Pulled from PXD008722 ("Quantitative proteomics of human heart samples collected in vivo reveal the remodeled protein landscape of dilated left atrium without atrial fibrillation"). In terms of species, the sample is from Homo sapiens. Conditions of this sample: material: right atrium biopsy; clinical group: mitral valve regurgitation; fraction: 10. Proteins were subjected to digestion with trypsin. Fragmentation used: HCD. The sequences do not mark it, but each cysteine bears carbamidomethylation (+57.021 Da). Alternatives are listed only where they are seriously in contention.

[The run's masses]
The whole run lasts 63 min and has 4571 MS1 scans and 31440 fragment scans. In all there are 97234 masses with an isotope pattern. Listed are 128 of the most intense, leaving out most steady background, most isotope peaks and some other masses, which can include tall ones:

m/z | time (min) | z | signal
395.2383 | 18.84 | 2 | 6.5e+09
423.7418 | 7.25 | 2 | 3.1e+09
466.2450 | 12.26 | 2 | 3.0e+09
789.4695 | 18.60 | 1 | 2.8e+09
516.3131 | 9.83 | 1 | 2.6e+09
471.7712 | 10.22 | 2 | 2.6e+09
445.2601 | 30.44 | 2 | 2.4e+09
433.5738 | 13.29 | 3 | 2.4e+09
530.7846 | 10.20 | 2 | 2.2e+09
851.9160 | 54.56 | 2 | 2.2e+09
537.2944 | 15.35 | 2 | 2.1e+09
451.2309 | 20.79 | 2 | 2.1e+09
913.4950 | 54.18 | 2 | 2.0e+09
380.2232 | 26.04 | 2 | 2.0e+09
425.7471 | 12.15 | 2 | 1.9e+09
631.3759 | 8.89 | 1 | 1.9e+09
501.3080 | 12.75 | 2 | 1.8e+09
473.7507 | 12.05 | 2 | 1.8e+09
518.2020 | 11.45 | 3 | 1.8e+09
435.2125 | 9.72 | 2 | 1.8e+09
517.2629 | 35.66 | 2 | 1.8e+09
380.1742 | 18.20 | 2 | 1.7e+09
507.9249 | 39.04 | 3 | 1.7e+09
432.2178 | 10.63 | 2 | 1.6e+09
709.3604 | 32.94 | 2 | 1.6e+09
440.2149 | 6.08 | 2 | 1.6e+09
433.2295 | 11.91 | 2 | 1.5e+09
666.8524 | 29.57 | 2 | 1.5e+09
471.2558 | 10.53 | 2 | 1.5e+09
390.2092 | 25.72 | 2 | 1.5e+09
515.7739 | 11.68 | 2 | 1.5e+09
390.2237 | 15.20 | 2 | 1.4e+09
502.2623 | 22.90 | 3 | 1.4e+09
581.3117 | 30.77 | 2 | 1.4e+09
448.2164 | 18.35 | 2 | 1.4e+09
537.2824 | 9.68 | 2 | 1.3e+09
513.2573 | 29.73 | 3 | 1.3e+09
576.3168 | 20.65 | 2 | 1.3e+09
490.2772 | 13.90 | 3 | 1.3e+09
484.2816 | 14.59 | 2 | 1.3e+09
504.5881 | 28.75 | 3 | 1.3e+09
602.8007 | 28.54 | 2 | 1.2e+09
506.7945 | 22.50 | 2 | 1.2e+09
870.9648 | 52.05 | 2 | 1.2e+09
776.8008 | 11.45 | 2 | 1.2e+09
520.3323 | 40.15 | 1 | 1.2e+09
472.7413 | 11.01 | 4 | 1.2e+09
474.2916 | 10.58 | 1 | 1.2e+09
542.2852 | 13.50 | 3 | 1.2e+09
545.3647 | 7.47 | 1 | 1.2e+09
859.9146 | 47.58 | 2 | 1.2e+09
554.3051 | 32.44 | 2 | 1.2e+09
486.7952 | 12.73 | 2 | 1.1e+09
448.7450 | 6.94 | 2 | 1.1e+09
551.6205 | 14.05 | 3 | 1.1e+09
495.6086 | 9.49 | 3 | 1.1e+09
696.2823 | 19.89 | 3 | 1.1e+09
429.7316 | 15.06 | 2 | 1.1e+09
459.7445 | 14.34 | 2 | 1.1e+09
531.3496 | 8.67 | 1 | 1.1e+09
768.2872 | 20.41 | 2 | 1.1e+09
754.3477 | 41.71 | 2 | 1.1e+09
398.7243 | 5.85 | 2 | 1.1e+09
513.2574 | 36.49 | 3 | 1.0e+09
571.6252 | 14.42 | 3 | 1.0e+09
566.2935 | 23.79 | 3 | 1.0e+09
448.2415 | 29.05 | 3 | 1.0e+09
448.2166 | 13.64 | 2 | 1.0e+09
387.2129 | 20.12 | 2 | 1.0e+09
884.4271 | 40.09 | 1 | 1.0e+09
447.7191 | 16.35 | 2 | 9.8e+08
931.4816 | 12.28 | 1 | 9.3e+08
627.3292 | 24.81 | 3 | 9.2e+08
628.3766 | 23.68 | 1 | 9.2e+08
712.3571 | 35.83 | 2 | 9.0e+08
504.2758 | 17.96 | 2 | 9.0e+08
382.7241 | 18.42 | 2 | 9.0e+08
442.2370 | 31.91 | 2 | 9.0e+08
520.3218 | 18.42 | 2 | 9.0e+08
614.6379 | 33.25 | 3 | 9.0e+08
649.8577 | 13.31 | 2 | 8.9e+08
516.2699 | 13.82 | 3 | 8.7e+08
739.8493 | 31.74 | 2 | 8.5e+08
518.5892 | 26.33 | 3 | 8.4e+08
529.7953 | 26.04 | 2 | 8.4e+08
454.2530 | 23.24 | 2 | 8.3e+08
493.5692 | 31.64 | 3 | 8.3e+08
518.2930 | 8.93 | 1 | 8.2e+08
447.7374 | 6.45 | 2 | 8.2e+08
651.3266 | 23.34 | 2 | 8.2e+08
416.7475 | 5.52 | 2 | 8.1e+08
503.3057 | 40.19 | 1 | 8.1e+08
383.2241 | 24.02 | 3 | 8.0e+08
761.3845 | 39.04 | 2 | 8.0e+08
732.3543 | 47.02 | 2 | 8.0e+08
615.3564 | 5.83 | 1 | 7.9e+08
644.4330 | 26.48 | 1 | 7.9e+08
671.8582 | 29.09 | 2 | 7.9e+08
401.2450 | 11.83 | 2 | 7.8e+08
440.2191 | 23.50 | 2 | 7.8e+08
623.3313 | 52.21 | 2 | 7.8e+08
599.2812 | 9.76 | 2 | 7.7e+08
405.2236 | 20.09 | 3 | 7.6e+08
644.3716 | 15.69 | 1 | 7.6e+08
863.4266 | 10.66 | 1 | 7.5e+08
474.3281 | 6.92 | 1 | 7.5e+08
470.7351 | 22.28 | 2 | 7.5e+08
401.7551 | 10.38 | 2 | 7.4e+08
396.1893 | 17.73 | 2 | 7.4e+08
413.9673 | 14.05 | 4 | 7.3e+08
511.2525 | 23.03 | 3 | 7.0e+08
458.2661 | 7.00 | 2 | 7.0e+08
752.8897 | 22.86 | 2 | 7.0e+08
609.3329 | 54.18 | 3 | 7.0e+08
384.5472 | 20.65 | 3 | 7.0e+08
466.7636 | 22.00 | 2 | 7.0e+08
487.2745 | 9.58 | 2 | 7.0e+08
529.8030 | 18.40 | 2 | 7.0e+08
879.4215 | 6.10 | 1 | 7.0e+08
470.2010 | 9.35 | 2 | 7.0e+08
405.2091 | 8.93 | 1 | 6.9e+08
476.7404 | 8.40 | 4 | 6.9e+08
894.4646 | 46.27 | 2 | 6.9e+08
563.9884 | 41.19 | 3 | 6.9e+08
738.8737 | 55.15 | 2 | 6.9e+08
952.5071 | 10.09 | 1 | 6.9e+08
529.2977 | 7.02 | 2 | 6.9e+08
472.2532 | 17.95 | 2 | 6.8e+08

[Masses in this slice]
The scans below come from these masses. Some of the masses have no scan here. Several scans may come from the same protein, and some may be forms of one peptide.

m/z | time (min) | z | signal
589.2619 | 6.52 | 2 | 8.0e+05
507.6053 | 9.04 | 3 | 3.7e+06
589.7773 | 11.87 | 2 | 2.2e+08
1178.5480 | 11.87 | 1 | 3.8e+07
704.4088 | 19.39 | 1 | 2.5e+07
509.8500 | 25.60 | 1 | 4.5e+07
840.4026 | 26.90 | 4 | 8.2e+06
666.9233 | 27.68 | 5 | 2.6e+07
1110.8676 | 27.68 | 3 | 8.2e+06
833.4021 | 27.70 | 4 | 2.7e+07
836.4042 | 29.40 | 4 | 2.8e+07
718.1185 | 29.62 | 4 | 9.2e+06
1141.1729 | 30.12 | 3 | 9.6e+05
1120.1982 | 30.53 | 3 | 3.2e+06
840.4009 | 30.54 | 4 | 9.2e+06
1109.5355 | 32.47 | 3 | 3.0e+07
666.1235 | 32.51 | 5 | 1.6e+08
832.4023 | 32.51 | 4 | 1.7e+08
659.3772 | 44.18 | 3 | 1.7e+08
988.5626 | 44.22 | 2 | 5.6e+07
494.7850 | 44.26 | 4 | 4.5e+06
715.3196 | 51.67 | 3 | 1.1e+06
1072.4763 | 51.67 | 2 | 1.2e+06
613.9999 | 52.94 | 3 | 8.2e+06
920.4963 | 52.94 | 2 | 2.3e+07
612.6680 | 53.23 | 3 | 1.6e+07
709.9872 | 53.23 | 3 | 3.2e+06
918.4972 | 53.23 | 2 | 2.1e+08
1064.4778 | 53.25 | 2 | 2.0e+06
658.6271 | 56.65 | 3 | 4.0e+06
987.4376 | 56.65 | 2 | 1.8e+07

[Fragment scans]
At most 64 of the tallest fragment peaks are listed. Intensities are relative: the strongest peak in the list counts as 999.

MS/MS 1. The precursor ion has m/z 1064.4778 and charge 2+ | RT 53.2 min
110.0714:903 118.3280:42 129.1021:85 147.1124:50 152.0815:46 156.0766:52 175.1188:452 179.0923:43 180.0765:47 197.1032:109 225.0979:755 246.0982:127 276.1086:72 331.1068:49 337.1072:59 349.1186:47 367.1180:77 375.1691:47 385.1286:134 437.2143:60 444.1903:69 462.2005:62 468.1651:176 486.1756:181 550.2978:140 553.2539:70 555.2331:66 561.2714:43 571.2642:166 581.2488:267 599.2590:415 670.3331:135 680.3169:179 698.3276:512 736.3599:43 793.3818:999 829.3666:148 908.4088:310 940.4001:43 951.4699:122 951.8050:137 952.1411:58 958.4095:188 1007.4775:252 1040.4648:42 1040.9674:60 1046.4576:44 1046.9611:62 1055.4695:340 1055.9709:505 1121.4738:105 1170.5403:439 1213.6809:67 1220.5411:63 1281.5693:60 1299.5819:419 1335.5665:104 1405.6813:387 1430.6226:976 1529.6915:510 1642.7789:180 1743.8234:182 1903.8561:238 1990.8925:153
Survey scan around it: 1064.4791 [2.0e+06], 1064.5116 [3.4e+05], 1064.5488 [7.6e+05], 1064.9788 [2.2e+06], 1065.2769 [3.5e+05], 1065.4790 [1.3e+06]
Ions assigned: {"y(7)": 793.3818, "y(12)": 1430.6226, "imm H": 110.0714, "b(2)": 225.0979, "b(6)": 698.3276, "y(13)": 1529.6915, "precursor-NH3^2+": 1055.9709, "y(1)": 175.1188, "y(10)": 1170.5403, "y(11)": 1299.5819, "b(5)": 599.2590, "precursor-H2O^2+": 1055.4695, "y(8)": 908.4088, "b(5)-H2O": 581.2488, "y(9)": 1007.4775, "y(16)": 1903.8561, "b(8)": 958.4095, "y(15)": 1743.8234, "b(4)": 486.1756, "y(14)": 1642.7789, "b(6)-H2O": 680.3169, "b(4)-H2O": 468.1651, "a(5)": 571.2642, "y(17)": 1990.8925, "b(7)": 829.3666, "y(4)": 550.2978, "a(6)": 670.3331, "b(3)": 385.1286, "a(2)": 197.1032, "b(9)": 1121.4738, "b(11)": 1335.5665, "b(3)-H2O": 367.1180, "b(10)": 1220.5411, "int. SCTL": 462.2005, "y(11)-H2O": 1281.5693, "y(3)": 437.2143, "int. SCT-H2O": 331.1068, "int. SCT": 349.1186, "int. CTL": 375.1691, "b(8)-H2O": 940.4001, "y(6)": 736.3599}
Candidate: HSCTLVMEYVDGGELFDR - 99%
Protein: Myosin light chain kinase 3 (MYLK3, Q32MK0)

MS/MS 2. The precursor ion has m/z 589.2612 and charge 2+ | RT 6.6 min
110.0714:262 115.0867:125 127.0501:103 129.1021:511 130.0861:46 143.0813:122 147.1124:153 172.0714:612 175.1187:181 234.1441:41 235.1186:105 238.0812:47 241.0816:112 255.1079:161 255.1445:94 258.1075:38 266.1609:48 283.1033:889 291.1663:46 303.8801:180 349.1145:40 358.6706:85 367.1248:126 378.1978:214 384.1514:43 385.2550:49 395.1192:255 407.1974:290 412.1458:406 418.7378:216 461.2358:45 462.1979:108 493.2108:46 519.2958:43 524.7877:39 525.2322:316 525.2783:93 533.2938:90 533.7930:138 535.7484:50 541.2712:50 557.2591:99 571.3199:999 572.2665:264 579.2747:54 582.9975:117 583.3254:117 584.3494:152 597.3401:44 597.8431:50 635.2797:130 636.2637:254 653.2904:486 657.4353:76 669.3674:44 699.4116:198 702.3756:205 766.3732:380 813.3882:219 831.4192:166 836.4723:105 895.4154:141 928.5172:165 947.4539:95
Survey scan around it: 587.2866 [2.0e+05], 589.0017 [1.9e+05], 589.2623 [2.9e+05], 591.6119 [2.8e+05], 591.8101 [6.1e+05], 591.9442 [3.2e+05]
Ions assigned: {"b(3)": 283.1033, "b(2)": 172.0714, "y(1)-H2O": 129.1021, "b(6)": 653.2904, "b(4)": 412.1458, "y(7)": 766.3732, "b(5)": 525.2322, "b(4)-NH3": 395.1192, "b(6)-NH3": 636.2637, "y(4)": 378.1978, "y(7)-CH4SO": 702.3756, "y(8)-CH4SO": 831.4192, "a(3)": 255.1079, "y(1)": 147.1124, "y(8)": 895.4154, "b(6)-H2O": 635.2797, "int. Q[Ammonia-loss]E": 241.0816, "precursor-CH4SO^2+": 557.2591, "y(1)-NH3": 130.0861, "y(3)": 291.1663, "y(5)-CH4SO": 461.2358, "a(4)": 384.1514, "y(2)": 234.1441}
Candidate: NGQ[Ammonia-loss]EIQM[Oxidation]SGSK - 70%
Protein: Myosin-binding protein C, cardiac-type (MYBPC3, Q14896), if the peptide is right

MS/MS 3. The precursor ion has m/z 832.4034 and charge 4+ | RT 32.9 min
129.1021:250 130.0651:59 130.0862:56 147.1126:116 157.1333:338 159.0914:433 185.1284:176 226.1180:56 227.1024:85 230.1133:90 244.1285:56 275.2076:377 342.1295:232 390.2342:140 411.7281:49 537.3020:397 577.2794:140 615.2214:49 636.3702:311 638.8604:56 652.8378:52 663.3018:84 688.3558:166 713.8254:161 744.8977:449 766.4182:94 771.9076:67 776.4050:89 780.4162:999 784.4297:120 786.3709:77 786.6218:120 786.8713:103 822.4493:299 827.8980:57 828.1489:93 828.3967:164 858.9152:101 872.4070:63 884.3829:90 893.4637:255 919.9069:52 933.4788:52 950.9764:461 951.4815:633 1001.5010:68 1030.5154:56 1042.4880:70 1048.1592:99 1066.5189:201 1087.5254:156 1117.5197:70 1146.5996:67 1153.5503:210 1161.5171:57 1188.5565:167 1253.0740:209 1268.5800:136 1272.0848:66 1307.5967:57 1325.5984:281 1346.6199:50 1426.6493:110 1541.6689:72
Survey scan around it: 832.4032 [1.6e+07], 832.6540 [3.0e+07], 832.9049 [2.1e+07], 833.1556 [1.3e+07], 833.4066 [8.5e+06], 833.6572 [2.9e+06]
Ions assigned: {"b(16)^2+": 780.4162, "b(19)^2+ M+1": 951.4815, "b(19)^2+": 950.9764, "b(15)^2+": 744.8977, "imm W": 159.0914, "y(4)": 537.3020, "y(2)": 275.2076, "a(2)": 157.1333, "y(5)": 636.3702, "y(6)": 822.4493, "y(11)": 1325.5984, "b(18)^2+": 893.4637, "y(1)-H2O": 129.1021, "int. PED": 342.1295, "y(9)": 1153.5503, "b(25)^2+": 1253.0740, "y(8)": 1066.5189, "b(2)": 185.1284, "b(24)^2+": 1188.5565, "precursor-NH3^4+ M+1": 828.3967, "y(12)^2+": 713.8254, "b(22)^2+": 1087.5254, "y(9)^2+": 577.2794, "y(3)": 390.2342, "y(10)": 1268.5800, "b(8)": 784.4297, "y(29)^4+ M+1": 786.6218, "y(1)": 147.1126, "y(12)": 1426.6493, "y(29)^4+ M+2": 786.8713, "y(29)^3+": 1048.1592, "b(8)-H2O": 766.4182, "precursor-NH3^4+": 828.1489, "int. TQ": 230.1133, "y(15)^2+": 884.3829, "int. PE": 227.1024, "y(11)^2+": 663.3018, "y(29)^4+": 786.3709, "y(13)": 1541.6689, "b(20)^2+": 1001.5010, "b(16)-NH3^2+": 771.9076, "y(23)^2+": 1272.0848, "precursor-H2O^4+": 827.8980, "y(24)^2+": 1307.5967, "int. DK": 244.1285, "b(13)^2+": 638.8604, "y(1)-NH3": 130.0862, "y(7)-H2O": 933.4788, "y(16)^2+": 919.9069, "y(6)^2+": 411.7281, "int. PEDTGD": 615.2214}
Candidate: AITQGNKAPARPAPDAPEDTGDSDEWVFDKK - 99%
Protein: Myosin-binding protein C, cardiac-type (MYBPC3, Q14896)

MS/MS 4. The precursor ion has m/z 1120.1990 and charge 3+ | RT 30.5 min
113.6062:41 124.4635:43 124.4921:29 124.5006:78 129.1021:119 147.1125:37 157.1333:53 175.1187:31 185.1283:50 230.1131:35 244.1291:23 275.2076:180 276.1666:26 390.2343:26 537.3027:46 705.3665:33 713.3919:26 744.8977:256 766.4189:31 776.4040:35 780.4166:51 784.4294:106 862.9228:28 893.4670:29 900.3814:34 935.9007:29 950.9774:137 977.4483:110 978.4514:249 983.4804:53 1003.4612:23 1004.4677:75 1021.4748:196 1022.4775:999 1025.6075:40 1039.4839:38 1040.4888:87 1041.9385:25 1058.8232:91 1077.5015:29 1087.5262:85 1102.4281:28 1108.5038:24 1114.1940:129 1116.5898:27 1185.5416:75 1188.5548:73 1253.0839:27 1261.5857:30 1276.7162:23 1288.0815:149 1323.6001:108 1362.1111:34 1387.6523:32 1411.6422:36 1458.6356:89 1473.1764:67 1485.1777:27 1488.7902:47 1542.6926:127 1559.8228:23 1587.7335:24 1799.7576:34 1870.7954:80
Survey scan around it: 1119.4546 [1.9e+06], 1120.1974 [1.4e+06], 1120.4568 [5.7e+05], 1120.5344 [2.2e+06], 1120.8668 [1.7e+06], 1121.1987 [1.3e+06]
Compared with scan 3, this peptide measures about 31.99 Da heavier. Recurring here: that scan's b(19)^2+, b(22)^2+, b(24)^2+, b(25)^2+, y(1), y(2), y(3) and y(4). Moved by the same mass, divided by the ion's charge: that scan's y(9) to 1185.5416, y(12) to 1458.6356, y(15)^2+ to 900.3814, y(16)^2+ to 935.9007, y(23)^2+ to 1288.0815.
Ions assigned: {"b(15)^2+": 744.8977, "y(2)": 275.2076, "y(23)^2+": 1288.0815, "b(19)^2+": 950.9774, "precursor-H2O^3+": 1114.1940, "b(29)^2+": 1542.6926, "y(1)-H2O": 129.1021, "y(24)^2+": 1323.6001, "b(8)": 784.4294, "y(29)^3+": 1058.8232, "y(12)": 1458.6356, "b(22)^2+": 1087.5262, "y(16)": 1870.7954, "y(9)": 1185.5416, "b(24)^2+": 1188.5548, "y(27)^2+": 1473.1764, "y(7)": 983.4804, "a(2)": 157.1333, "b(16)^2+": 780.4166, "b(2)": 185.1283, "b(15)": 1488.7902, "y(4)": 537.3027, "y(1)": 147.1125, "b(27)^2+": 1411.6422, "int. TQ": 230.1131, "y(15)": 1799.7576, "b(26)^2+": 1362.1111, "y(15)^2+": 900.3814, "y(25)^2+": 1387.6523, "b(8)-H2O": 766.4189, "y(16)^2+": 935.9007, "b(18)^2+": 893.4670, "b(25)^2+": 1253.0839, "b(28)^2+": 1485.1777, "y(3)": 390.2343, "b(7)": 713.3919, "y(18)^2+": 1041.9385, "y(29)^2+": 1587.7335, "int. DK": 244.1291, "b(16)": 1559.8228, "b(13)": 1276.7162}
Candidate: AITQGNKAPARPAPDAPEDTGDSDEW[Dioxidation]VFDKK - 90%
Protein: Myosin-binding protein C, cardiac-type (MYBPC3, Q14896)

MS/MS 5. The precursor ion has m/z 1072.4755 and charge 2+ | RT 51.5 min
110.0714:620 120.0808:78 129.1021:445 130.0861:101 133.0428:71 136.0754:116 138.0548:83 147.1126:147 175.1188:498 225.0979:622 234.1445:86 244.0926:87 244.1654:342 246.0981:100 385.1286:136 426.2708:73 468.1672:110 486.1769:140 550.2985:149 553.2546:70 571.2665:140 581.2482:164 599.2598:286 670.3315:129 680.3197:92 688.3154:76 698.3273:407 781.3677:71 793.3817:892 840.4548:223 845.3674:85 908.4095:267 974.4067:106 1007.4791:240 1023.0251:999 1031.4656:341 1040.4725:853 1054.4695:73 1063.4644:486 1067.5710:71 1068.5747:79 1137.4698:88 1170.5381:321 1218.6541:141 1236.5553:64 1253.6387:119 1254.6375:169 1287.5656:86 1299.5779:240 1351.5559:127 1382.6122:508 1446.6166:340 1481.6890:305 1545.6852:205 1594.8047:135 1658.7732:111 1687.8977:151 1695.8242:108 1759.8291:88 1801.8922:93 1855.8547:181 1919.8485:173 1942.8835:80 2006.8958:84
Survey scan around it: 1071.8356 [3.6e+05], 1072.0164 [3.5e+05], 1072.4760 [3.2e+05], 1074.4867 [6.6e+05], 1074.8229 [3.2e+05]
Compared with scan 1, this peptide measures about 16.00 Da heavier. Recurring here: that scan's b(6), y(1), y(4), y(7), y(8), y(9), y(10) and y(11). Shifted by that mass: that scan's b(7) to 845.3674, b(8) to 974.4067, b(9) to 1137.4698, b(11) to 1351.5559, y(12) to 1446.6166.
Ions assigned: {"y(7)": 793.3817, "precursor-CH4SO^2+": 1040.4725, "b(2)": 225.0979, "imm H": 110.0714, "y(12)-CH4SO": 1382.6122, "y(1)": 175.1188, "precursor-H2O^2+": 1063.4644, "b(6)": 698.3273, "y(12)": 1446.6166, "y(10)": 1170.5381, "y(13)-CH4SO": 1481.6890, "b(5)": 599.2598, "y(8)": 908.4095, "y(11)": 1299.5779, "y(9)": 1007.4791, "y(13)": 1545.6852, "y(16)-CH4SO": 1855.8547, "y(16)": 1919.8485, "b(5)-H2O": 581.2482, "y(4)": 550.2985, "b(4)": 486.1769, "a(5)": 571.2665, "b(3)": 385.1286, "a(6)": 670.3315, "b(11)": 1351.5559, "imm Y": 136.0754, "y(14)": 1658.7732, "b(4)-H2O": 468.1672, "y(15)-CH4SO": 1695.8242, "b(8)": 974.4067, "b(6)-H2O": 680.3197, "y(15)": 1759.8291, "b(9)": 1137.4698, "int. GGE": 244.0926, "b(11)-CH4SO": 1287.5656, "b(7)": 845.3674, "y(17)": 2006.8958, "y(17)-CH4SO": 1942.8835, "imm F": 120.0808, "b(7)-CH4SO": 781.3677, "imm C(cam)": 133.0428}
Candidate: HSCTLVM[Oxidation]EYVDGGELFDR - 99%
Protein: Myosin light chain kinase 3 (MYLK3, Q32MK0)

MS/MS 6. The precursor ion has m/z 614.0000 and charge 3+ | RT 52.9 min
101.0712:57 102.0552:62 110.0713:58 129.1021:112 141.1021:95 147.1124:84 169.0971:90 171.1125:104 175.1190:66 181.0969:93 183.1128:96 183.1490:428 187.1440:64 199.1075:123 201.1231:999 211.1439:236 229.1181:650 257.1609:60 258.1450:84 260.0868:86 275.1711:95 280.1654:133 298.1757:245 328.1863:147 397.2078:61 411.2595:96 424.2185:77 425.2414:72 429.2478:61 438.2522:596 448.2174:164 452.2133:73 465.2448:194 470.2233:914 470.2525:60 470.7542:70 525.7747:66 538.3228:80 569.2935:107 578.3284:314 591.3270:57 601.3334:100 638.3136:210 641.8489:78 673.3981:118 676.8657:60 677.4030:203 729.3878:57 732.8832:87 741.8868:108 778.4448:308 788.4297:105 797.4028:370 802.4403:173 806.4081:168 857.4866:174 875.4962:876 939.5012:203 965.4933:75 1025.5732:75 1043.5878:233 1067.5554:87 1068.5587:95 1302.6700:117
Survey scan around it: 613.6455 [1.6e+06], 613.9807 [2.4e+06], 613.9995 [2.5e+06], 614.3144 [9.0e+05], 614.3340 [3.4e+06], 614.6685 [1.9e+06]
Ions assigned: {"a(2)": 201.1231, "int. PISGD": 470.2233, "y(7)": 875.4962, "b(2)": 229.1181, "y(7)^2+": 438.2522, "int. PI-CO": 183.1490, "b(8)": 797.4028, "y(4)": 578.3284, "y(6)": 778.4448, "int. PIS": 298.1757, "int. PI": 211.1439, "y(9)": 1043.5878, "y(5)": 677.4030, "y(3)": 465.2448, "y(7)-H2O": 857.4866, "y(3)-NH3": 448.2174, "b(3)": 328.1863, "int. PIS-H2O": 280.1654, "int. PT": 199.1075, "y(12)": 1302.6700, "y(1)-H2O": 129.1021, "int. PT-CO": 171.1125, "int. PTVIW[Trp->Kynurenin]": 601.3334, "int. PTVI": 411.2595, "int. PA-CO": 141.1021, "y(2)": 275.1711, "int. PT-H2O": 181.0969, "int. PA": 169.0971, "int. SGD": 260.0868, "y(2)-NH3": 258.1450, "y(1)": 147.1124, "b(5)": 538.3228, "b(10)": 965.4933, "y(9)-H2O": 1025.5732, "b(4)": 425.2414, "y(7)-H2O^2+": 429.2478, "y(2)-H2O": 257.1609, "imm Q": 101.0712, "int. PTVIW[Trp->Kynurenin]Q": 729.3878}
Candidate: LDVPISGDPAPTVIW[Trp->Kynurenin]QK - 90%
Protein: Myosin-binding protein C, cardiac-type (MYBPC3, Q14896)

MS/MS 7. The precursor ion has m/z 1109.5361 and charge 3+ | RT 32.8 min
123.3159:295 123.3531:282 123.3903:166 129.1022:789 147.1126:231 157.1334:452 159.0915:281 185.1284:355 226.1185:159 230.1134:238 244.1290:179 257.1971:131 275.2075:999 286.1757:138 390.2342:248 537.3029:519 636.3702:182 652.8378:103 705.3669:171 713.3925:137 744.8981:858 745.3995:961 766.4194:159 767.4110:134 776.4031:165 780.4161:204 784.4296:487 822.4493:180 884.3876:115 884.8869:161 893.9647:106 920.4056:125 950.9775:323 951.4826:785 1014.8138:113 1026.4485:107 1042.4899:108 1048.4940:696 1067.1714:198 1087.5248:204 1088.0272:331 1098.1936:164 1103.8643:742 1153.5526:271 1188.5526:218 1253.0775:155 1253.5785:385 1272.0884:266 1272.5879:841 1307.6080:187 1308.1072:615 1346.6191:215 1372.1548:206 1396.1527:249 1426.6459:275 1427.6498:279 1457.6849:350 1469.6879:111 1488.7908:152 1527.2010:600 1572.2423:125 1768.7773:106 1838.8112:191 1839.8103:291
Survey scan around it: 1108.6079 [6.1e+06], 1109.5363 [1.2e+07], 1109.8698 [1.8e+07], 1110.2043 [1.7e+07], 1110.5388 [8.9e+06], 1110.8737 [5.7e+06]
Same neutral mass as scan 3, in a different charge state and at about the same time. The peaks in common include scan 3's y(4), y(5), y(6), y(9), y(12), y(15)^2+, y(23)^2+ and y(24)^2+.
Ions assigned: {"y(2)": 275.2075, "b(15)^2+ M+1": 745.3995, "b(15)^2+": 744.8981, "y(1)-H2O": 129.1022, "precursor-NH3^3+": 1103.8643, "y(4)": 537.3029, "b(8)": 784.4296, "a(2)": 157.1334, "b(25)^2+ M+1": 1253.5785, "b(2)": 185.1284, "b(22)^2+ M+1": 1088.0272, "b(19)^2+": 950.9775, "y(16) M+1": 1839.8103, "imm W": 159.0915, "y(12) M+1": 1427.6498, "y(12)": 1426.6459, "y(9)": 1153.5526, "y(23)^2+": 1272.0884, "y(3)": 390.2342, "int. TQ": 230.1134, "y(1)": 147.1126, "b(24)^2+": 1188.5526, "b(16)^2+": 780.4161, "b(22)^2+": 1087.5248, "y(16)": 1838.8112, "y(24)^2+": 1307.6080, "y(5)": 636.3702, "y(6)": 822.4493, "int. DK": 244.1290, "y(15)^2+ M+1": 884.8869, "b(8)-H2O": 766.4194, "b(25)^2+": 1253.0775, "b(15)": 1488.7908, "b(3)": 286.1757, "b(7)": 713.3925, "b(8)-NH3": 767.4110, "y(2)-H2O": 257.1971, "y(15)^2+": 884.3876}
Candidate: AITQGNKAPARPAPDAPEDTGDSDEWVFDKK - 99%
Protein: Myosin-binding protein C, cardiac-type (MYBPC3, Q14896)

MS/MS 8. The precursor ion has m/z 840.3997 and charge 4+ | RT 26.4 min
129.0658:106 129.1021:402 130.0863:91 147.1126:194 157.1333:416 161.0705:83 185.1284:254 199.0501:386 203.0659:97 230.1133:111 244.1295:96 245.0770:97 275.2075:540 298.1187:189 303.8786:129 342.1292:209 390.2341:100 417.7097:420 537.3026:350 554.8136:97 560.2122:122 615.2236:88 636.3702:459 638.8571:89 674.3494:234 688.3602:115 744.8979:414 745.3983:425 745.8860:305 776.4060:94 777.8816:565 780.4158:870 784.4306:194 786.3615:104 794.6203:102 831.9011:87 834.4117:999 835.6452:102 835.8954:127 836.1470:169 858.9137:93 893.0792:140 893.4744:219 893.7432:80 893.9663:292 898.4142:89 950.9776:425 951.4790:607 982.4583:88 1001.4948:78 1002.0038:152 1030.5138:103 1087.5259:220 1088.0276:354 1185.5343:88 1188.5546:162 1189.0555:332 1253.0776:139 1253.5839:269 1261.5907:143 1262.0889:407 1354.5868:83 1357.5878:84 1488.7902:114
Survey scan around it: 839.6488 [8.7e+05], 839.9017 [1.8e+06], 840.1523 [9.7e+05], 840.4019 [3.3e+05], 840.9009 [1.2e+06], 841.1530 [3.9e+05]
Same neutral mass as scan 4, in a different charge state, but 4 min earlier. Recurring here: that scan's b(22)^2+, b(24)^2+, b(25)^2+, y(1), y(2), y(3), y(4) and y(9).
Ions assigned: {"b(16)^2+": 780.4158, "b(19)^2+ M+1": 951.4790, "y(2)": 275.2075, "y(5)": 636.3702, "b(15)^2+ M+1": 745.3983, "b(19)^2+": 950.9776, "a(2)": 157.1333, "b(15)^2+": 744.8979, "y(1)-H2O": 129.1021, "b(22)^2+ M+1": 1088.0276, "y(4)": 537.3026, "b(24)^2+ M+1": 1189.0555, "b(25)^2+ M+1": 1253.5839, "b(2)": 185.1284, "b(22)^2+": 1087.5259, "int. PED": 342.1292, "y(1)": 147.1126, "b(8)": 784.4306, "precursor-NH3^4+": 836.1470, "b(24)^2+": 1188.5546, "b(20)^2+ M+1": 1002.0038, "b(25)^2+": 1253.0776, "precursor-H2O^4+": 835.8954, "b(15)": 1488.7902, "int. TQ": 230.1133, "y(3)": 390.2341, "int. ED": 245.0770, "b(11)^2+": 554.8136, "int. DS": 203.0659, "int. DK": 244.1295, "y(1)-NH3": 130.0863, "b(13)^2+": 638.8571, "int. PEDTGD": 615.2236, "y(27)^3+": 982.4583, "y(9)": 1185.5343, "y(11)": 1357.5878, "b(20)^2+": 1001.4948}
Candidate: AITQGNKAPARPAPDAPEDTGDSDEW[Dioxidation]VFDKK - 90%
Protein: Myosin-binding protein C, cardiac-type (MYBPC3, Q14896)

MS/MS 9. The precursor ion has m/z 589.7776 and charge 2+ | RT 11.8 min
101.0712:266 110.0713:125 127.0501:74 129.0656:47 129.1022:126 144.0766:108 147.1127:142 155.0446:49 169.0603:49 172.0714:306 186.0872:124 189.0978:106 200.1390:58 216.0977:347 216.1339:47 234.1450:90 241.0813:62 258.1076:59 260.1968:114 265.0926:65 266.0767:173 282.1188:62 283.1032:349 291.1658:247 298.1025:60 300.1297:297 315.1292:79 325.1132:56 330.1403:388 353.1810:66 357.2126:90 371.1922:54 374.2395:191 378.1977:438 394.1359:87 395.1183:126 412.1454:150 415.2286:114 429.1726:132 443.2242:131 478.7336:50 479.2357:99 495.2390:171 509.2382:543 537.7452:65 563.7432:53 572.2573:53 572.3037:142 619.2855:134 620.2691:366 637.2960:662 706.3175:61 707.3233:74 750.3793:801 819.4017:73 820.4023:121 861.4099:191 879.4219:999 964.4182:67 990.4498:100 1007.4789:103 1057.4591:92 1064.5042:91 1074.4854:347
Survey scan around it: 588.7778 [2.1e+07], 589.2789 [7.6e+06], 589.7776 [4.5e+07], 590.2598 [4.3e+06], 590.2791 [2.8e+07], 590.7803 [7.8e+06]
Ions assigned: {"y(8)": 879.4219, "y(7)": 750.3793, "y(6)": 637.2960, "y(5)": 509.2382, "y(4)": 378.1977, "y(6)-NH3": 620.2691, "b(3)-NH3": 283.1032, "b(2)": 172.0714, "b(3)": 300.1297, "imm Q": 101.0712, "y(3)": 291.1658, "y(8)-H2O": 861.4099, "y(9)-H2O^2+": 495.2390, "b(4)-NH3": 412.1454, "y(1)": 147.1127, "y(6)-H2O": 619.2855, "b(4)": 429.1726, "y(1)-H2O": 129.1022, "int. GQ": 186.0872, "a(2)": 144.0766, "y(9)": 1007.4789, "y(9)-NH3": 990.4498, "y(10)": 1064.5042, "y(2)": 234.1450, "int. GQE": 315.1292, "int. QEI-H2O": 353.1810, "b(3)-H2O": 282.1188, "int. QE": 258.1076, "int. QEI": 371.1922, "b(2)-NH3": 155.0446, "y(2)-H2O": 216.1339}
Candidate: NGQEIQMSGSK - 99%
Protein: Myosin-binding protein C, cardiac-type (MYBPC3, Q14896)

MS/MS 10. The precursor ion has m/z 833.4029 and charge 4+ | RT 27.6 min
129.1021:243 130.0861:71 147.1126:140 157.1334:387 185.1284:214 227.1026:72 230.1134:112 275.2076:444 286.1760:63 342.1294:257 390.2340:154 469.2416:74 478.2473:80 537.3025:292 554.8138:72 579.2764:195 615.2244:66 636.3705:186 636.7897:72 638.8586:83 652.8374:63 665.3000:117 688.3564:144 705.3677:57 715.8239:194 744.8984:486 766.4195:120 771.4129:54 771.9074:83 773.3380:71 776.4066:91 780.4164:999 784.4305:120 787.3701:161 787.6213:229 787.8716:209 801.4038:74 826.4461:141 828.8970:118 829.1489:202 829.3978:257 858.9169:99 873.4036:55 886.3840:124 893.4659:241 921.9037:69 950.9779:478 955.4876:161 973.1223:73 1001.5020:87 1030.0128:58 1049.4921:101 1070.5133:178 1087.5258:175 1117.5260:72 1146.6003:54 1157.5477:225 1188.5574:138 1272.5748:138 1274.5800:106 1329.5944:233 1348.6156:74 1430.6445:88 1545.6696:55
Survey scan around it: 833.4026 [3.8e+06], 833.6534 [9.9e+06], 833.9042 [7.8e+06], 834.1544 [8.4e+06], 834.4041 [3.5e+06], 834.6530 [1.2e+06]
Against scan 7, this peptide measures about 4.00 Da heavier. Recurring here: that scan's b(19)^2+, b(22)^2+, b(24)^2+, y(1), y(2), y(3), y(4) and y(5). Shifted by that mass, divided by the ion's charge: scan 7's y(6) to 826.4461, y(9) to 1157.5477, y(12) to 1430.6445, y(15)^2+ to 886.3840.
Ions assigned: {"b(16)^2+": 780.4164, "b(15)^2+": 744.8984, "b(19)^2+": 950.9779, "y(2)": 275.2076, "a(2)": 157.1334, "y(4)": 537.3025, "precursor-NH3^4+ M+1": 829.3978, "int. PED": 342.1294, "y(1)-H2O": 129.1021, "b(18)^2+": 893.4659, "y(11)": 1329.5944, "y(29)^4+ M+1": 787.6213, "y(9)": 1157.5477, "b(2)": 185.1284, "y(29)^4+ M+2": 787.8716, "precursor-NH3^4+": 829.1489, "y(9)^2+": 579.2764, "y(12)^2+": 715.8239, "y(5)": 636.3705, "y(8)": 1070.5133, "b(22)^2+": 1087.5258, "y(29)^4+": 787.3701, "y(7)": 955.4876, "y(3)": 390.2340, "y(6)": 826.4461, "y(1)": 147.1126, "b(24)^2+": 1188.5574, "y(10)": 1272.5748, "y(15)^2+": 886.3840, "b(8)-H2O": 766.4195, "b(8)": 784.4305, "precursor-H2O^4+": 828.8970, "y(11)^2+": 665.3000, "int. TQ": 230.1134, "y(29)^3+": 1049.4921, "y(12)": 1430.6445, "b(20)^2+": 1001.5020, "b(13)^2+": 638.8586, "b(16)-NH3^2+": 771.9074, "y(7)^2+": 478.2473, "y(7)-H2O^2+": 469.2416, "y(27)^3+": 973.1223, "y(10)^2+": 636.7897, "int. PE": 227.1026, "b(11)^2+": 554.8138, "y(1)-NH3": 130.0861, "y(13)^2+": 773.3380, "y(16)^2+": 921.9037, "int. PEDTGD": 615.2244, "b(3)": 286.1760, "b(21)^2+": 1030.0128, "y(13)": 1545.6696, "y(24)^3+": 873.4036, "b(16)-H2O^2+": 771.4129}
Candidate: AITQGNKAPARPAPDAPEDTGDSDEW[Trp->Kynurenin]VFDKK - 90%
Protein: Myosin-binding protein C, cardiac-type (MYBPC3, Q14896)

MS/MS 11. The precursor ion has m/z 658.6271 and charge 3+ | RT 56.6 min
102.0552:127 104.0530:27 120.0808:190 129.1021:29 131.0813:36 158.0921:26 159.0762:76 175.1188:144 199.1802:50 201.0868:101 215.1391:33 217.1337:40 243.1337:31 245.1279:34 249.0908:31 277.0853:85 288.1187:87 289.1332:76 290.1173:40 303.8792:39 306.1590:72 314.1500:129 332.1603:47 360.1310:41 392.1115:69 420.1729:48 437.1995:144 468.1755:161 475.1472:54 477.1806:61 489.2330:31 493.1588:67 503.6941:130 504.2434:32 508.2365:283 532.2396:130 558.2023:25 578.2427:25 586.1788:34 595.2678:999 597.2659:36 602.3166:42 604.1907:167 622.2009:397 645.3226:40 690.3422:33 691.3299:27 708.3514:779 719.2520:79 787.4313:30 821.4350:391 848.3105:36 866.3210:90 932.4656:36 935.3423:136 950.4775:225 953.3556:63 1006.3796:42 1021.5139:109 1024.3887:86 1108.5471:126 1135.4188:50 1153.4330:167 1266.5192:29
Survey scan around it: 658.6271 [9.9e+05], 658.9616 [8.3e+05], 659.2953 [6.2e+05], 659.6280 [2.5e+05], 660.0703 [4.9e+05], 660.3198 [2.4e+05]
Ions assigned: {"y(5)": 595.2678, "y(6)": 708.3514, "b(5)": 622.2009, "y(7)": 821.4350, "y(4)": 508.2365, "y(8)": 950.4775, "imm F": 120.0808, "b(5)-H2O": 604.1907, "b(10)": 1153.4330, "y(1)": 175.1188, "y(3)": 437.1995, "b(8)-H2O": 935.3423, "int. PFSAE": 532.2396, "int. PFS-H2O": 314.1500, "imm E": 102.0552, "y(10)": 1108.5471, "y(9)": 1021.5139, "int. AE": 201.0868, "b(7)": 866.3210, "int. SAE": 288.1187, "b(9)": 1024.3887, "b(2)": 277.0853, "b(6)": 719.2520, "y(2)-NH3": 289.1332, "int. SA": 159.0762, "y(2)": 306.1590, "b(3)": 392.1115, "b(4)": 493.1588, "b(8)": 953.3556, "b(4)-H2O": 475.1472, "b(10)-H2O": 1135.4188, "y(3)-NH3": 420.1729, "int. PFS": 332.1603, "b(9)-H2O": 1006.3796, "int. SAM": 290.1173, "int. PF-CO": 217.1337, "int. PFSAEL": 645.3226, "int. SA-CO": 131.0813, "y(8)-H2O": 932.4656, "b(7)-H2O": 848.3105, "int. PF": 245.1279, "int. EL-CO": 215.1391, "y(6)-H2O": 690.3422, "int. EL": 243.1337, "a(2)": 249.0908, "b(11)": 1266.5192, "imm M": 104.0530, "y(6)-NH3": 691.3299, "y(1)-NH3": 158.0921, "b(5)-CH4SO": 558.2023, "y(5)-NH3": 578.2427}
Candidate: M[Oxidation]EDTEPFSAELLSAMMR - 99%
Protein: Isoform Alpha-2 of Guanine nucleotide-binding protein G(o) subunit alpha (GNAO1, P09471-2) (or a close relative)

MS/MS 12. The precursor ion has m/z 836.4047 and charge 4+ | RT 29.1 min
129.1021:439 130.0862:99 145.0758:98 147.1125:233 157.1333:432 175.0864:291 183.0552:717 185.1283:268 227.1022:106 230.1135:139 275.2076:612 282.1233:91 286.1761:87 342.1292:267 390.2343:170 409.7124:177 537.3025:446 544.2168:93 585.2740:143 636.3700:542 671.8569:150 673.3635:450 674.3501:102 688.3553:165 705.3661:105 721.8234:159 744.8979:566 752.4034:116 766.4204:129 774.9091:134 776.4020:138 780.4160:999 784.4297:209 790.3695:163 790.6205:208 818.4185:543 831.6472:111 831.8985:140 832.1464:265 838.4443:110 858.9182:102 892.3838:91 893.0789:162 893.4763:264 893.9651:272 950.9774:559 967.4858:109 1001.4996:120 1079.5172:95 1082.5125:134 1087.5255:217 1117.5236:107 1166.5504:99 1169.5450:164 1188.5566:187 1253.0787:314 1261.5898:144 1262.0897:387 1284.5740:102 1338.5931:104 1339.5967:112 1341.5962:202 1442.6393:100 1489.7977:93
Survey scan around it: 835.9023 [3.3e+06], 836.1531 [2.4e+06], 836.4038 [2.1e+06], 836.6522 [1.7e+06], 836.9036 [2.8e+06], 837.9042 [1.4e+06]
Relative to scan 7, the neutral mass is about 16.00 Da heavier. Recurring here: scan 7's b(22)^2+, b(24)^2+, b(25)^2+, y(1), y(2), y(3), y(4) and y(5). Moved by the same mass, divided by the ion's charge: that scan's y(6) to 838.4443, y(9) to 1169.5450, y(12) to 1442.6393, y(15)^2+ to 892.3838.
Ions assigned: {"b(16)^2+": 780.4160, "y(2)": 275.2076, "b(15)^2+": 744.8979, "b(19)^2+": 950.9774, "y(5)": 636.3700, "y(4)": 537.3025, "y(1)-H2O": 129.1021, "a(2)": 157.1333, "b(25)^2+": 1253.0787, "b(2)": 185.1283, "int. PED": 342.1292, "precursor-NH3^4+": 832.1464, "y(1)": 147.1125, "b(22)^2+": 1087.5255, "b(8)": 784.4297, "y(29)^4+ M+1": 790.6205, "y(11)": 1341.5962, "b(24)^2+": 1188.5566, "y(3)": 390.2343, "y(9)": 1169.5450, "y(29)^4+": 790.3695, "y(12)^2+": 721.8234, "y(9)^2+": 585.2740, "precursor-H2O^4+": 831.8985, "int. TQ": 230.1135, "y(8)": 1082.5125, "b(8)-H2O": 766.4204, "b(20)^2+": 1001.4996, "y(6)": 838.4443, "y(7)": 967.4858, "int. PE": 227.1022, "y(10)": 1284.5740, "y(12)": 1442.6393, "y(1)-NH3": 130.0862, "y(15)^2+": 892.3838, "b(3)": 286.1761}
Candidate: AITQGNKAPARPAPDAPEDTGDSDEW[Oxidation]VFDKK - 90%
Protein: Myosin-binding protein C, cardiac-type (MYBPC3, Q14896)

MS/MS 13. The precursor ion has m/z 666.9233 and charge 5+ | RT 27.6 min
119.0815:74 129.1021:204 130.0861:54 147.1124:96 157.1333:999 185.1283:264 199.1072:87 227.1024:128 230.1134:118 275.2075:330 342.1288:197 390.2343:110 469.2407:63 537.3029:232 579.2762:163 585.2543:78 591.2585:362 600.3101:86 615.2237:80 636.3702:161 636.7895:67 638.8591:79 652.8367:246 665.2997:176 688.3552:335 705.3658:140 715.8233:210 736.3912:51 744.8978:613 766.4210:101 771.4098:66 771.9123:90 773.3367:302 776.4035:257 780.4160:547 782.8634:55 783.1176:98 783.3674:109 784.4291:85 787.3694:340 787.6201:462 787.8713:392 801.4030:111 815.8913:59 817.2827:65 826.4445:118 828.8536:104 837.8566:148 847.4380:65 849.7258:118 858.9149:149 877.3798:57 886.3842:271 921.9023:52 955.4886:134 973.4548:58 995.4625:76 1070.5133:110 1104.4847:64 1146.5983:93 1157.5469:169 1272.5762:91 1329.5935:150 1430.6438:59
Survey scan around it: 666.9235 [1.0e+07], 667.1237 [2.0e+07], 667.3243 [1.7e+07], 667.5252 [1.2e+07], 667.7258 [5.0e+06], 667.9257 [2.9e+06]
The same neutral mass as scan 10, in a different charge state and at about the same time. Recurring here: scan 10's y(10)^2+, y(11), y(11)^2+, y(12), y(12)^2+, y(13)^2+, y(15)^2+ and y(16)^2+.
Ions assigned: {"a(2)": 157.1333, "b(15)^2+": 744.8978, "b(16)^2+": 780.4160, "y(15)^3+": 591.2585, "y(2)": 275.2075, "y(13)^2+": 773.3367, "y(15)^2+": 886.3842, "b(2)": 185.1283, "y(4)": 537.3029, "y(12)^2+": 715.8233, "y(1)-H2O": 129.1021, "int. PED": 342.1288, "y(11)^2+": 665.2997, "y(9)": 1157.5469, "y(9)^2+": 579.2762, "y(5)": 636.3702, "y(11)": 1329.5935, "y(14)^2+": 837.8566, "y(7)": 955.4886, "int. PE": 227.1024, "int. TQ": 230.1134, "y(23)^3+": 849.7258, "y(6)": 826.4445, "y(8)": 1070.5133, "y(3)": 390.2343, "y(14)-H2O^2+": 828.8536, "b(8)-H2O": 766.4210, "y(1)": 147.1124, "y(10)": 1272.5762, "b(16)-H2O^2+ M+1": 771.9123, "int. PE-CO": 199.1072, "b(8)": 784.4291, "int. PEDTGD": 615.2237, "b(13)^2+": 638.8591, "y(10)^2+": 636.7895, "b(16)-H2O^2+": 771.4098, "y(7)-H2O^2+": 469.2407, "y(12)": 1430.6438, "y(15)-H2O^2+": 877.3798, "y(1)-NH3": 130.0861, "y(16)^2+": 921.9023, "b(15)-NH3^2+": 736.3912}
Candidate: AITQGNKAPARPAPDAPEDTGDSDEW[Trp->Kynurenin]VFDKK - 90%
Protein: Myosin-binding protein C, cardiac-type (MYBPC3, Q14896)

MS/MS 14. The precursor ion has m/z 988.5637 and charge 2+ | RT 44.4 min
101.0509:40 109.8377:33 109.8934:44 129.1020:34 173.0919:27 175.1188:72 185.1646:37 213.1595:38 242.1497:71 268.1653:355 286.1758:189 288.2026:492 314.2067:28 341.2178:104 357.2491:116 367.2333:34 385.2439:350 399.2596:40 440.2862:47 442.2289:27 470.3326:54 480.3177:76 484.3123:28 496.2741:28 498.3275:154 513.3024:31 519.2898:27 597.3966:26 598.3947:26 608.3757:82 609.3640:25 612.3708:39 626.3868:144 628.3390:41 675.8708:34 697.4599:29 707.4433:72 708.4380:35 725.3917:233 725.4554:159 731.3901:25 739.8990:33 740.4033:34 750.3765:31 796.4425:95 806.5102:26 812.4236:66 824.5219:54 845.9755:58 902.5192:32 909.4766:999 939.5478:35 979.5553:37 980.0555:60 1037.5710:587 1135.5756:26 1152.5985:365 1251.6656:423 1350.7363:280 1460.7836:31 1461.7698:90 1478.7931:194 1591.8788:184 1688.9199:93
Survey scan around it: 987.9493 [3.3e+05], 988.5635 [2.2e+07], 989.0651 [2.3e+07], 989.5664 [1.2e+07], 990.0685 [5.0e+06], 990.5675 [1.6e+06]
Ions assigned: {"y(8)": 909.4766, "y(9)": 1037.5710, "y(2)": 288.2026, "y(11)": 1251.6656, "y(10)": 1152.5985, "b(3)-H2O": 268.1653, "b(4)": 385.2439, "y(12)": 1350.7363, "y(6)": 725.3917, "y(13)": 1478.7931, "b(3)": 286.1758, "y(14)": 1591.8788, "b(7)": 725.4554, "b(5)": 498.3275, "b(6)": 626.3868, "a(4)": 357.2491, "int. VLQ": 341.2178, "y(14)^2+": 796.4425, "b(16)": 1688.9199, "y(13)-NH3": 1461.7698, "b(6)-H2O": 608.3757, "b(5)-H2O": 480.3177, "y(1)": 175.1188, "b(7)-H2O": 707.4433, "int. LQ": 242.1497, "y(7)": 812.4236, "precursor-NH3^2+": 980.0555, "y(15)^2+": 845.9755, "a(5)": 470.3326, "b(8)": 824.5219, "int. VLQV": 440.2862, "y(5)": 628.3390, "int. LV": 213.1595, "precursor-H2O^2+": 979.5553, "int. LV-CO": 185.1646, "b(9)": 939.5478, "b(4)-H2O": 367.2333, "y(12)^2+": 675.8708, "y(13)^2+ M+1": 740.4033, "y(13)^2+": 739.8990, "y(16)^2+": 902.5192, "y(13)-H2O": 1460.7836, "a(7)": 697.4599, "int. TLV": 314.2067, "int. QVVD": 442.2289, "b(2)": 173.0919, "y(9)^2+": 519.2898, "y(10)-NH3": 1135.5756, "a(6)": 598.3947, "b(8)-H2O": 806.5102, "b(6)-NH3": 609.3640, "y(13)-NH3^2+": 731.3901}
Candidate: ATLVLQVVDKPSPPQDLR - 99%
Protein: Myosin-binding protein C, cardiac-type (MYBPC3, Q14896)

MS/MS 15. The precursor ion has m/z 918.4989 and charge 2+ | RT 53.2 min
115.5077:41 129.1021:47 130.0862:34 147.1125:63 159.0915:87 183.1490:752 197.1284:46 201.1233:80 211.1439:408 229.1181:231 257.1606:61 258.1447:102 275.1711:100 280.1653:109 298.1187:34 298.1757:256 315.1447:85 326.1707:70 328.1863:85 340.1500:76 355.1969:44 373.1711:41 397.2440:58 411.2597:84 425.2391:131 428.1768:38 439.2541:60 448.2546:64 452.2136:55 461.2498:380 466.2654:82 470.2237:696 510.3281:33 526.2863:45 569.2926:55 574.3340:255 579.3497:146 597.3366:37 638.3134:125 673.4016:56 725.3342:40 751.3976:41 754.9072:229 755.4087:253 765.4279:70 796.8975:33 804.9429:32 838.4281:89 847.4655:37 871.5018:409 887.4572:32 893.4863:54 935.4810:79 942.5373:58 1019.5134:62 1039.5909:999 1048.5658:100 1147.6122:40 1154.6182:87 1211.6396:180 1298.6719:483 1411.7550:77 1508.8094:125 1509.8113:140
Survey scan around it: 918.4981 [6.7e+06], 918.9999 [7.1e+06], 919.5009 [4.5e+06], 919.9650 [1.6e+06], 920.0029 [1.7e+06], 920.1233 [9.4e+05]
Relative to scan 6, the neutral mass is about 3.99 Da lighter. Recurring here: that scan's b(2), b(3), b(4), y(1) and y(2). Shifted by that mass: that scan's y(3) to 461.2498, y(4) to 574.3340, y(5) to 673.4016, y(7) to 871.5018, y(9) to 1039.5909.
Ions assigned: {"y(9)": 1039.5909, "int. PI-CO": 183.1490, "int. PISGD": 470.2237, "y(12)": 1298.6719, "y(7)": 871.5018, "int. PI": 211.1439, "y(3)": 461.2498, "int. PIS": 298.1757, "y(4)": 574.3340, "y(14)^2+ M+1": 755.4087, "b(2)": 229.1181, "y(14)^2+": 754.9072, "y(11)": 1211.6396, "int. PAPTVI": 579.3497, "y(14) M+1": 1509.8113, "b(4)": 425.2391, "y(14)": 1508.8094, "int. PIS-H2O": 280.1653, "y(2)-NH3": 258.1447, "y(2)": 275.1711, "y(10)": 1154.6182, "imm W": 159.0915, "int. WQ": 315.1447, "b(3)": 328.1863, "int. PTVI": 411.2597, "int. PAPTV": 466.2654, "a(2)": 201.1233, "y(13)": 1411.7550, "y(1)": 147.1125, "y(2)-H2O": 257.1606, "y(8)": 942.5373, "a(4)": 397.2440, "y(5)": 673.4016, "y(1)-H2O": 129.1021, "int. VP": 197.1284, "int. PISG": 355.1969, "int. ISGD": 373.1711, "int. PTVIW": 597.3366, "y(1)-NH3": 130.0862}
Candidate: LDVPISGDPAPTVIWQK - 99%
Protein: Myosin-binding protein C, cardiac-type (MYBPC3, Q14896)

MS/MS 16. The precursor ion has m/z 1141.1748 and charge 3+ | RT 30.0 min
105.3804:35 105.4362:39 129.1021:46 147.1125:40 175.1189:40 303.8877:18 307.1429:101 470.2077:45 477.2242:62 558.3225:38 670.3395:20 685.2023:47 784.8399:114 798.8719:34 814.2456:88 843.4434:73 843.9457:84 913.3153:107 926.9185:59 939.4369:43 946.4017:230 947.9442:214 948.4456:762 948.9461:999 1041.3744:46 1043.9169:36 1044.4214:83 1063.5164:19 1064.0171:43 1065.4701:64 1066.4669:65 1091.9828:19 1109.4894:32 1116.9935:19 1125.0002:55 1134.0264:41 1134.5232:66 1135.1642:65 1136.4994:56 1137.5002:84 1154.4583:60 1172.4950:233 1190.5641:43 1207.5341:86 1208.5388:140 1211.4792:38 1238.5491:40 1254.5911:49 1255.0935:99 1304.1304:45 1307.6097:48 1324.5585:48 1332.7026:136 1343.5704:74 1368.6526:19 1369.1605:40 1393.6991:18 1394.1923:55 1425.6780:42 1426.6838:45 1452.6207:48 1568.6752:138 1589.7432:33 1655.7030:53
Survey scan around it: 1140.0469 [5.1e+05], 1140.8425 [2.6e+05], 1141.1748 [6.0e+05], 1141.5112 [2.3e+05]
Ions assigned: {"y(10)": 1172.4950, "y(8)": 946.4017, "y(15)": 1568.6752, "y(15)^2+": 784.8399, "b(8)": 913.3153, "y(25)^2+ M+1": 1255.0935, "b(7)": 814.2456, "y(12)": 1343.5704, "y(22)^2+ M+1": 1134.5232, "precursor-NH3^3+": 1135.1642, "y(4)": 477.2242, "b(11)": 1154.4583, "b(18)^2+": 926.9185, "b(23)^2+": 1125.0002, "y(16)": 1655.7030, "y(25)^2+": 1254.5911, "b(14)": 1452.6207, "b(13)": 1324.5585, "b(6)": 685.2023, "b(10)": 1041.3744, "y(26)^2+": 1304.1304, "y(23)^2+": 1190.5641, "y(22)^2+": 1134.0264, "y(27)^2+ M+1": 1369.1605, "y(1)": 175.1189, "b(12)": 1211.4792, "y(27)^2+": 1368.6526}
Candidate: SDDN[Deamidated]DHEVGALGLQQGKSPGAGNPEPEQDCAAR selected as M+1 - 90%
Protein: Myosin light chain kinase 3 (MYLK3, Q32MK0)

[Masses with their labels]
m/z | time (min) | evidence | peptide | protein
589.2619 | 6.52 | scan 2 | NGQ[Ammonia-loss]EIQM[Oxidation]SGSK (uncertain) | MYBPC3, if the peptide is right
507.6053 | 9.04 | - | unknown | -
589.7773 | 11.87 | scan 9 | NGQEIQMSGSK | MYBPC3
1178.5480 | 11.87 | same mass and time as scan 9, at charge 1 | NGQEIQMSGSK | MYBPC3
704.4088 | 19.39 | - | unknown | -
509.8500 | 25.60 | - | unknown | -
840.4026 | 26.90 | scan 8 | AITQGNKAPARPAPDAPEDTGDSDEW[Dioxidation]VFDKK | MYBPC3
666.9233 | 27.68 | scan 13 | AITQGNKAPARPAPDAPEDTGDSDEW[Trp->Kynurenin]VFDKK | MYBPC3
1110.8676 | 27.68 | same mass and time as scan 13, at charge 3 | AITQGNKAPARPAPDAPEDTGDSDEW[Trp->Kynurenin]VFDKK | MYBPC3
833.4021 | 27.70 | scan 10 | AITQGNKAPARPAPDAPEDTGDSDEW[Trp->Kynurenin]VFDKK | MYBPC3
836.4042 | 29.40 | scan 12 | AITQGNKAPARPAPDAPEDTGDSDEW[Oxidation]VFDKK | MYBPC3
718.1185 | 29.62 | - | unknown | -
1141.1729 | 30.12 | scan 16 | SDDN[Deamidated]DHEVGALGLQQGKSPGAGNPEPEQDCAAR selected as M+1 | MYLK3
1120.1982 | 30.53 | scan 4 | AITQGNKAPARPAPDAPEDTGDSDEW[Dioxidation]VFDKK | MYBPC3
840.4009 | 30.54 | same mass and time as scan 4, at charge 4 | AITQGNKAPARPAPDAPEDTGDSDEW[Dioxidation]VFDKK | MYBPC3
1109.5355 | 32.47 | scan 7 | AITQGNKAPARPAPDAPEDTGDSDEWVFDKK | MYBPC3
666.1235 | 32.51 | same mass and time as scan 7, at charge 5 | AITQGNKAPARPAPDAPEDTGDSDEWVFDKK | MYBPC3
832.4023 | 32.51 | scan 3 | AITQGNKAPARPAPDAPEDTGDSDEWVFDKK | MYBPC3
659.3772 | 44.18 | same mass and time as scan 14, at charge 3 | ATLVLQVVDKPSPPQDLR | MYBPC3
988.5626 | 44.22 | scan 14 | ATLVLQVVDKPSPPQDLR | MYBPC3
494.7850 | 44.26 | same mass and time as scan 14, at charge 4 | ATLVLQVVDKPSPPQDLR | MYBPC3
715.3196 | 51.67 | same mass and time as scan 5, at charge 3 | HSCTLVM[Oxidation]EYVDGGELFDR | MYLK3
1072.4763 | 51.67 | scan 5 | HSCTLVM[Oxidation]EYVDGGELFDR | MYLK3
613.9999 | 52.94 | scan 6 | LDVPISGDPAPTVIW[Trp->Kynurenin]QK | MYBPC3
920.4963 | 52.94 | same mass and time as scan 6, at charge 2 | LDVPISGDPAPTVIW[Trp->Kynurenin]QK | MYBPC3
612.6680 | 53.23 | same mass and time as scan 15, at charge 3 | LDVPISGDPAPTVIWQK | MYBPC3
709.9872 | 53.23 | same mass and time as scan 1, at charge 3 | HSCTLVMEYVDGGELFDR | MYLK3
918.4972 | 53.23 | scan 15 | LDVPISGDPAPTVIWQK | MYBPC3
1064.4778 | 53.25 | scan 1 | HSCTLVMEYVDGGELFDR | MYLK3
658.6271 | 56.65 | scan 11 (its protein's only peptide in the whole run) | M[Oxidation]EDTEPFSAELLSAMMR | GNAO1 (or a close relative) (rests on one peptide)
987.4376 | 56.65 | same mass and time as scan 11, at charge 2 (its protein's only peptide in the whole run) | M[Oxidation]EDTEPFSAELLSAMMR | GNAO1 (or a close relative) (rests on one peptide)

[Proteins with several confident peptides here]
- Scans 1, 5 and 16: 2 peptides of Myosin light chain kinase 3 (MYLK3, Q32MK0). These scans cover residues 433-465 and 583-600 of its 819 residues.
- Scans 3, 4, 6, 7, 8, 9, 10, 12, 13, 14 and 15: 4 peptides of Myosin-binding protein C, cardiac-type (MYBPC3, Q14896). These scans cover residues 399-409, 669-716 and 1056-1073 of its 1274 residues. Scan 2 may belong here too.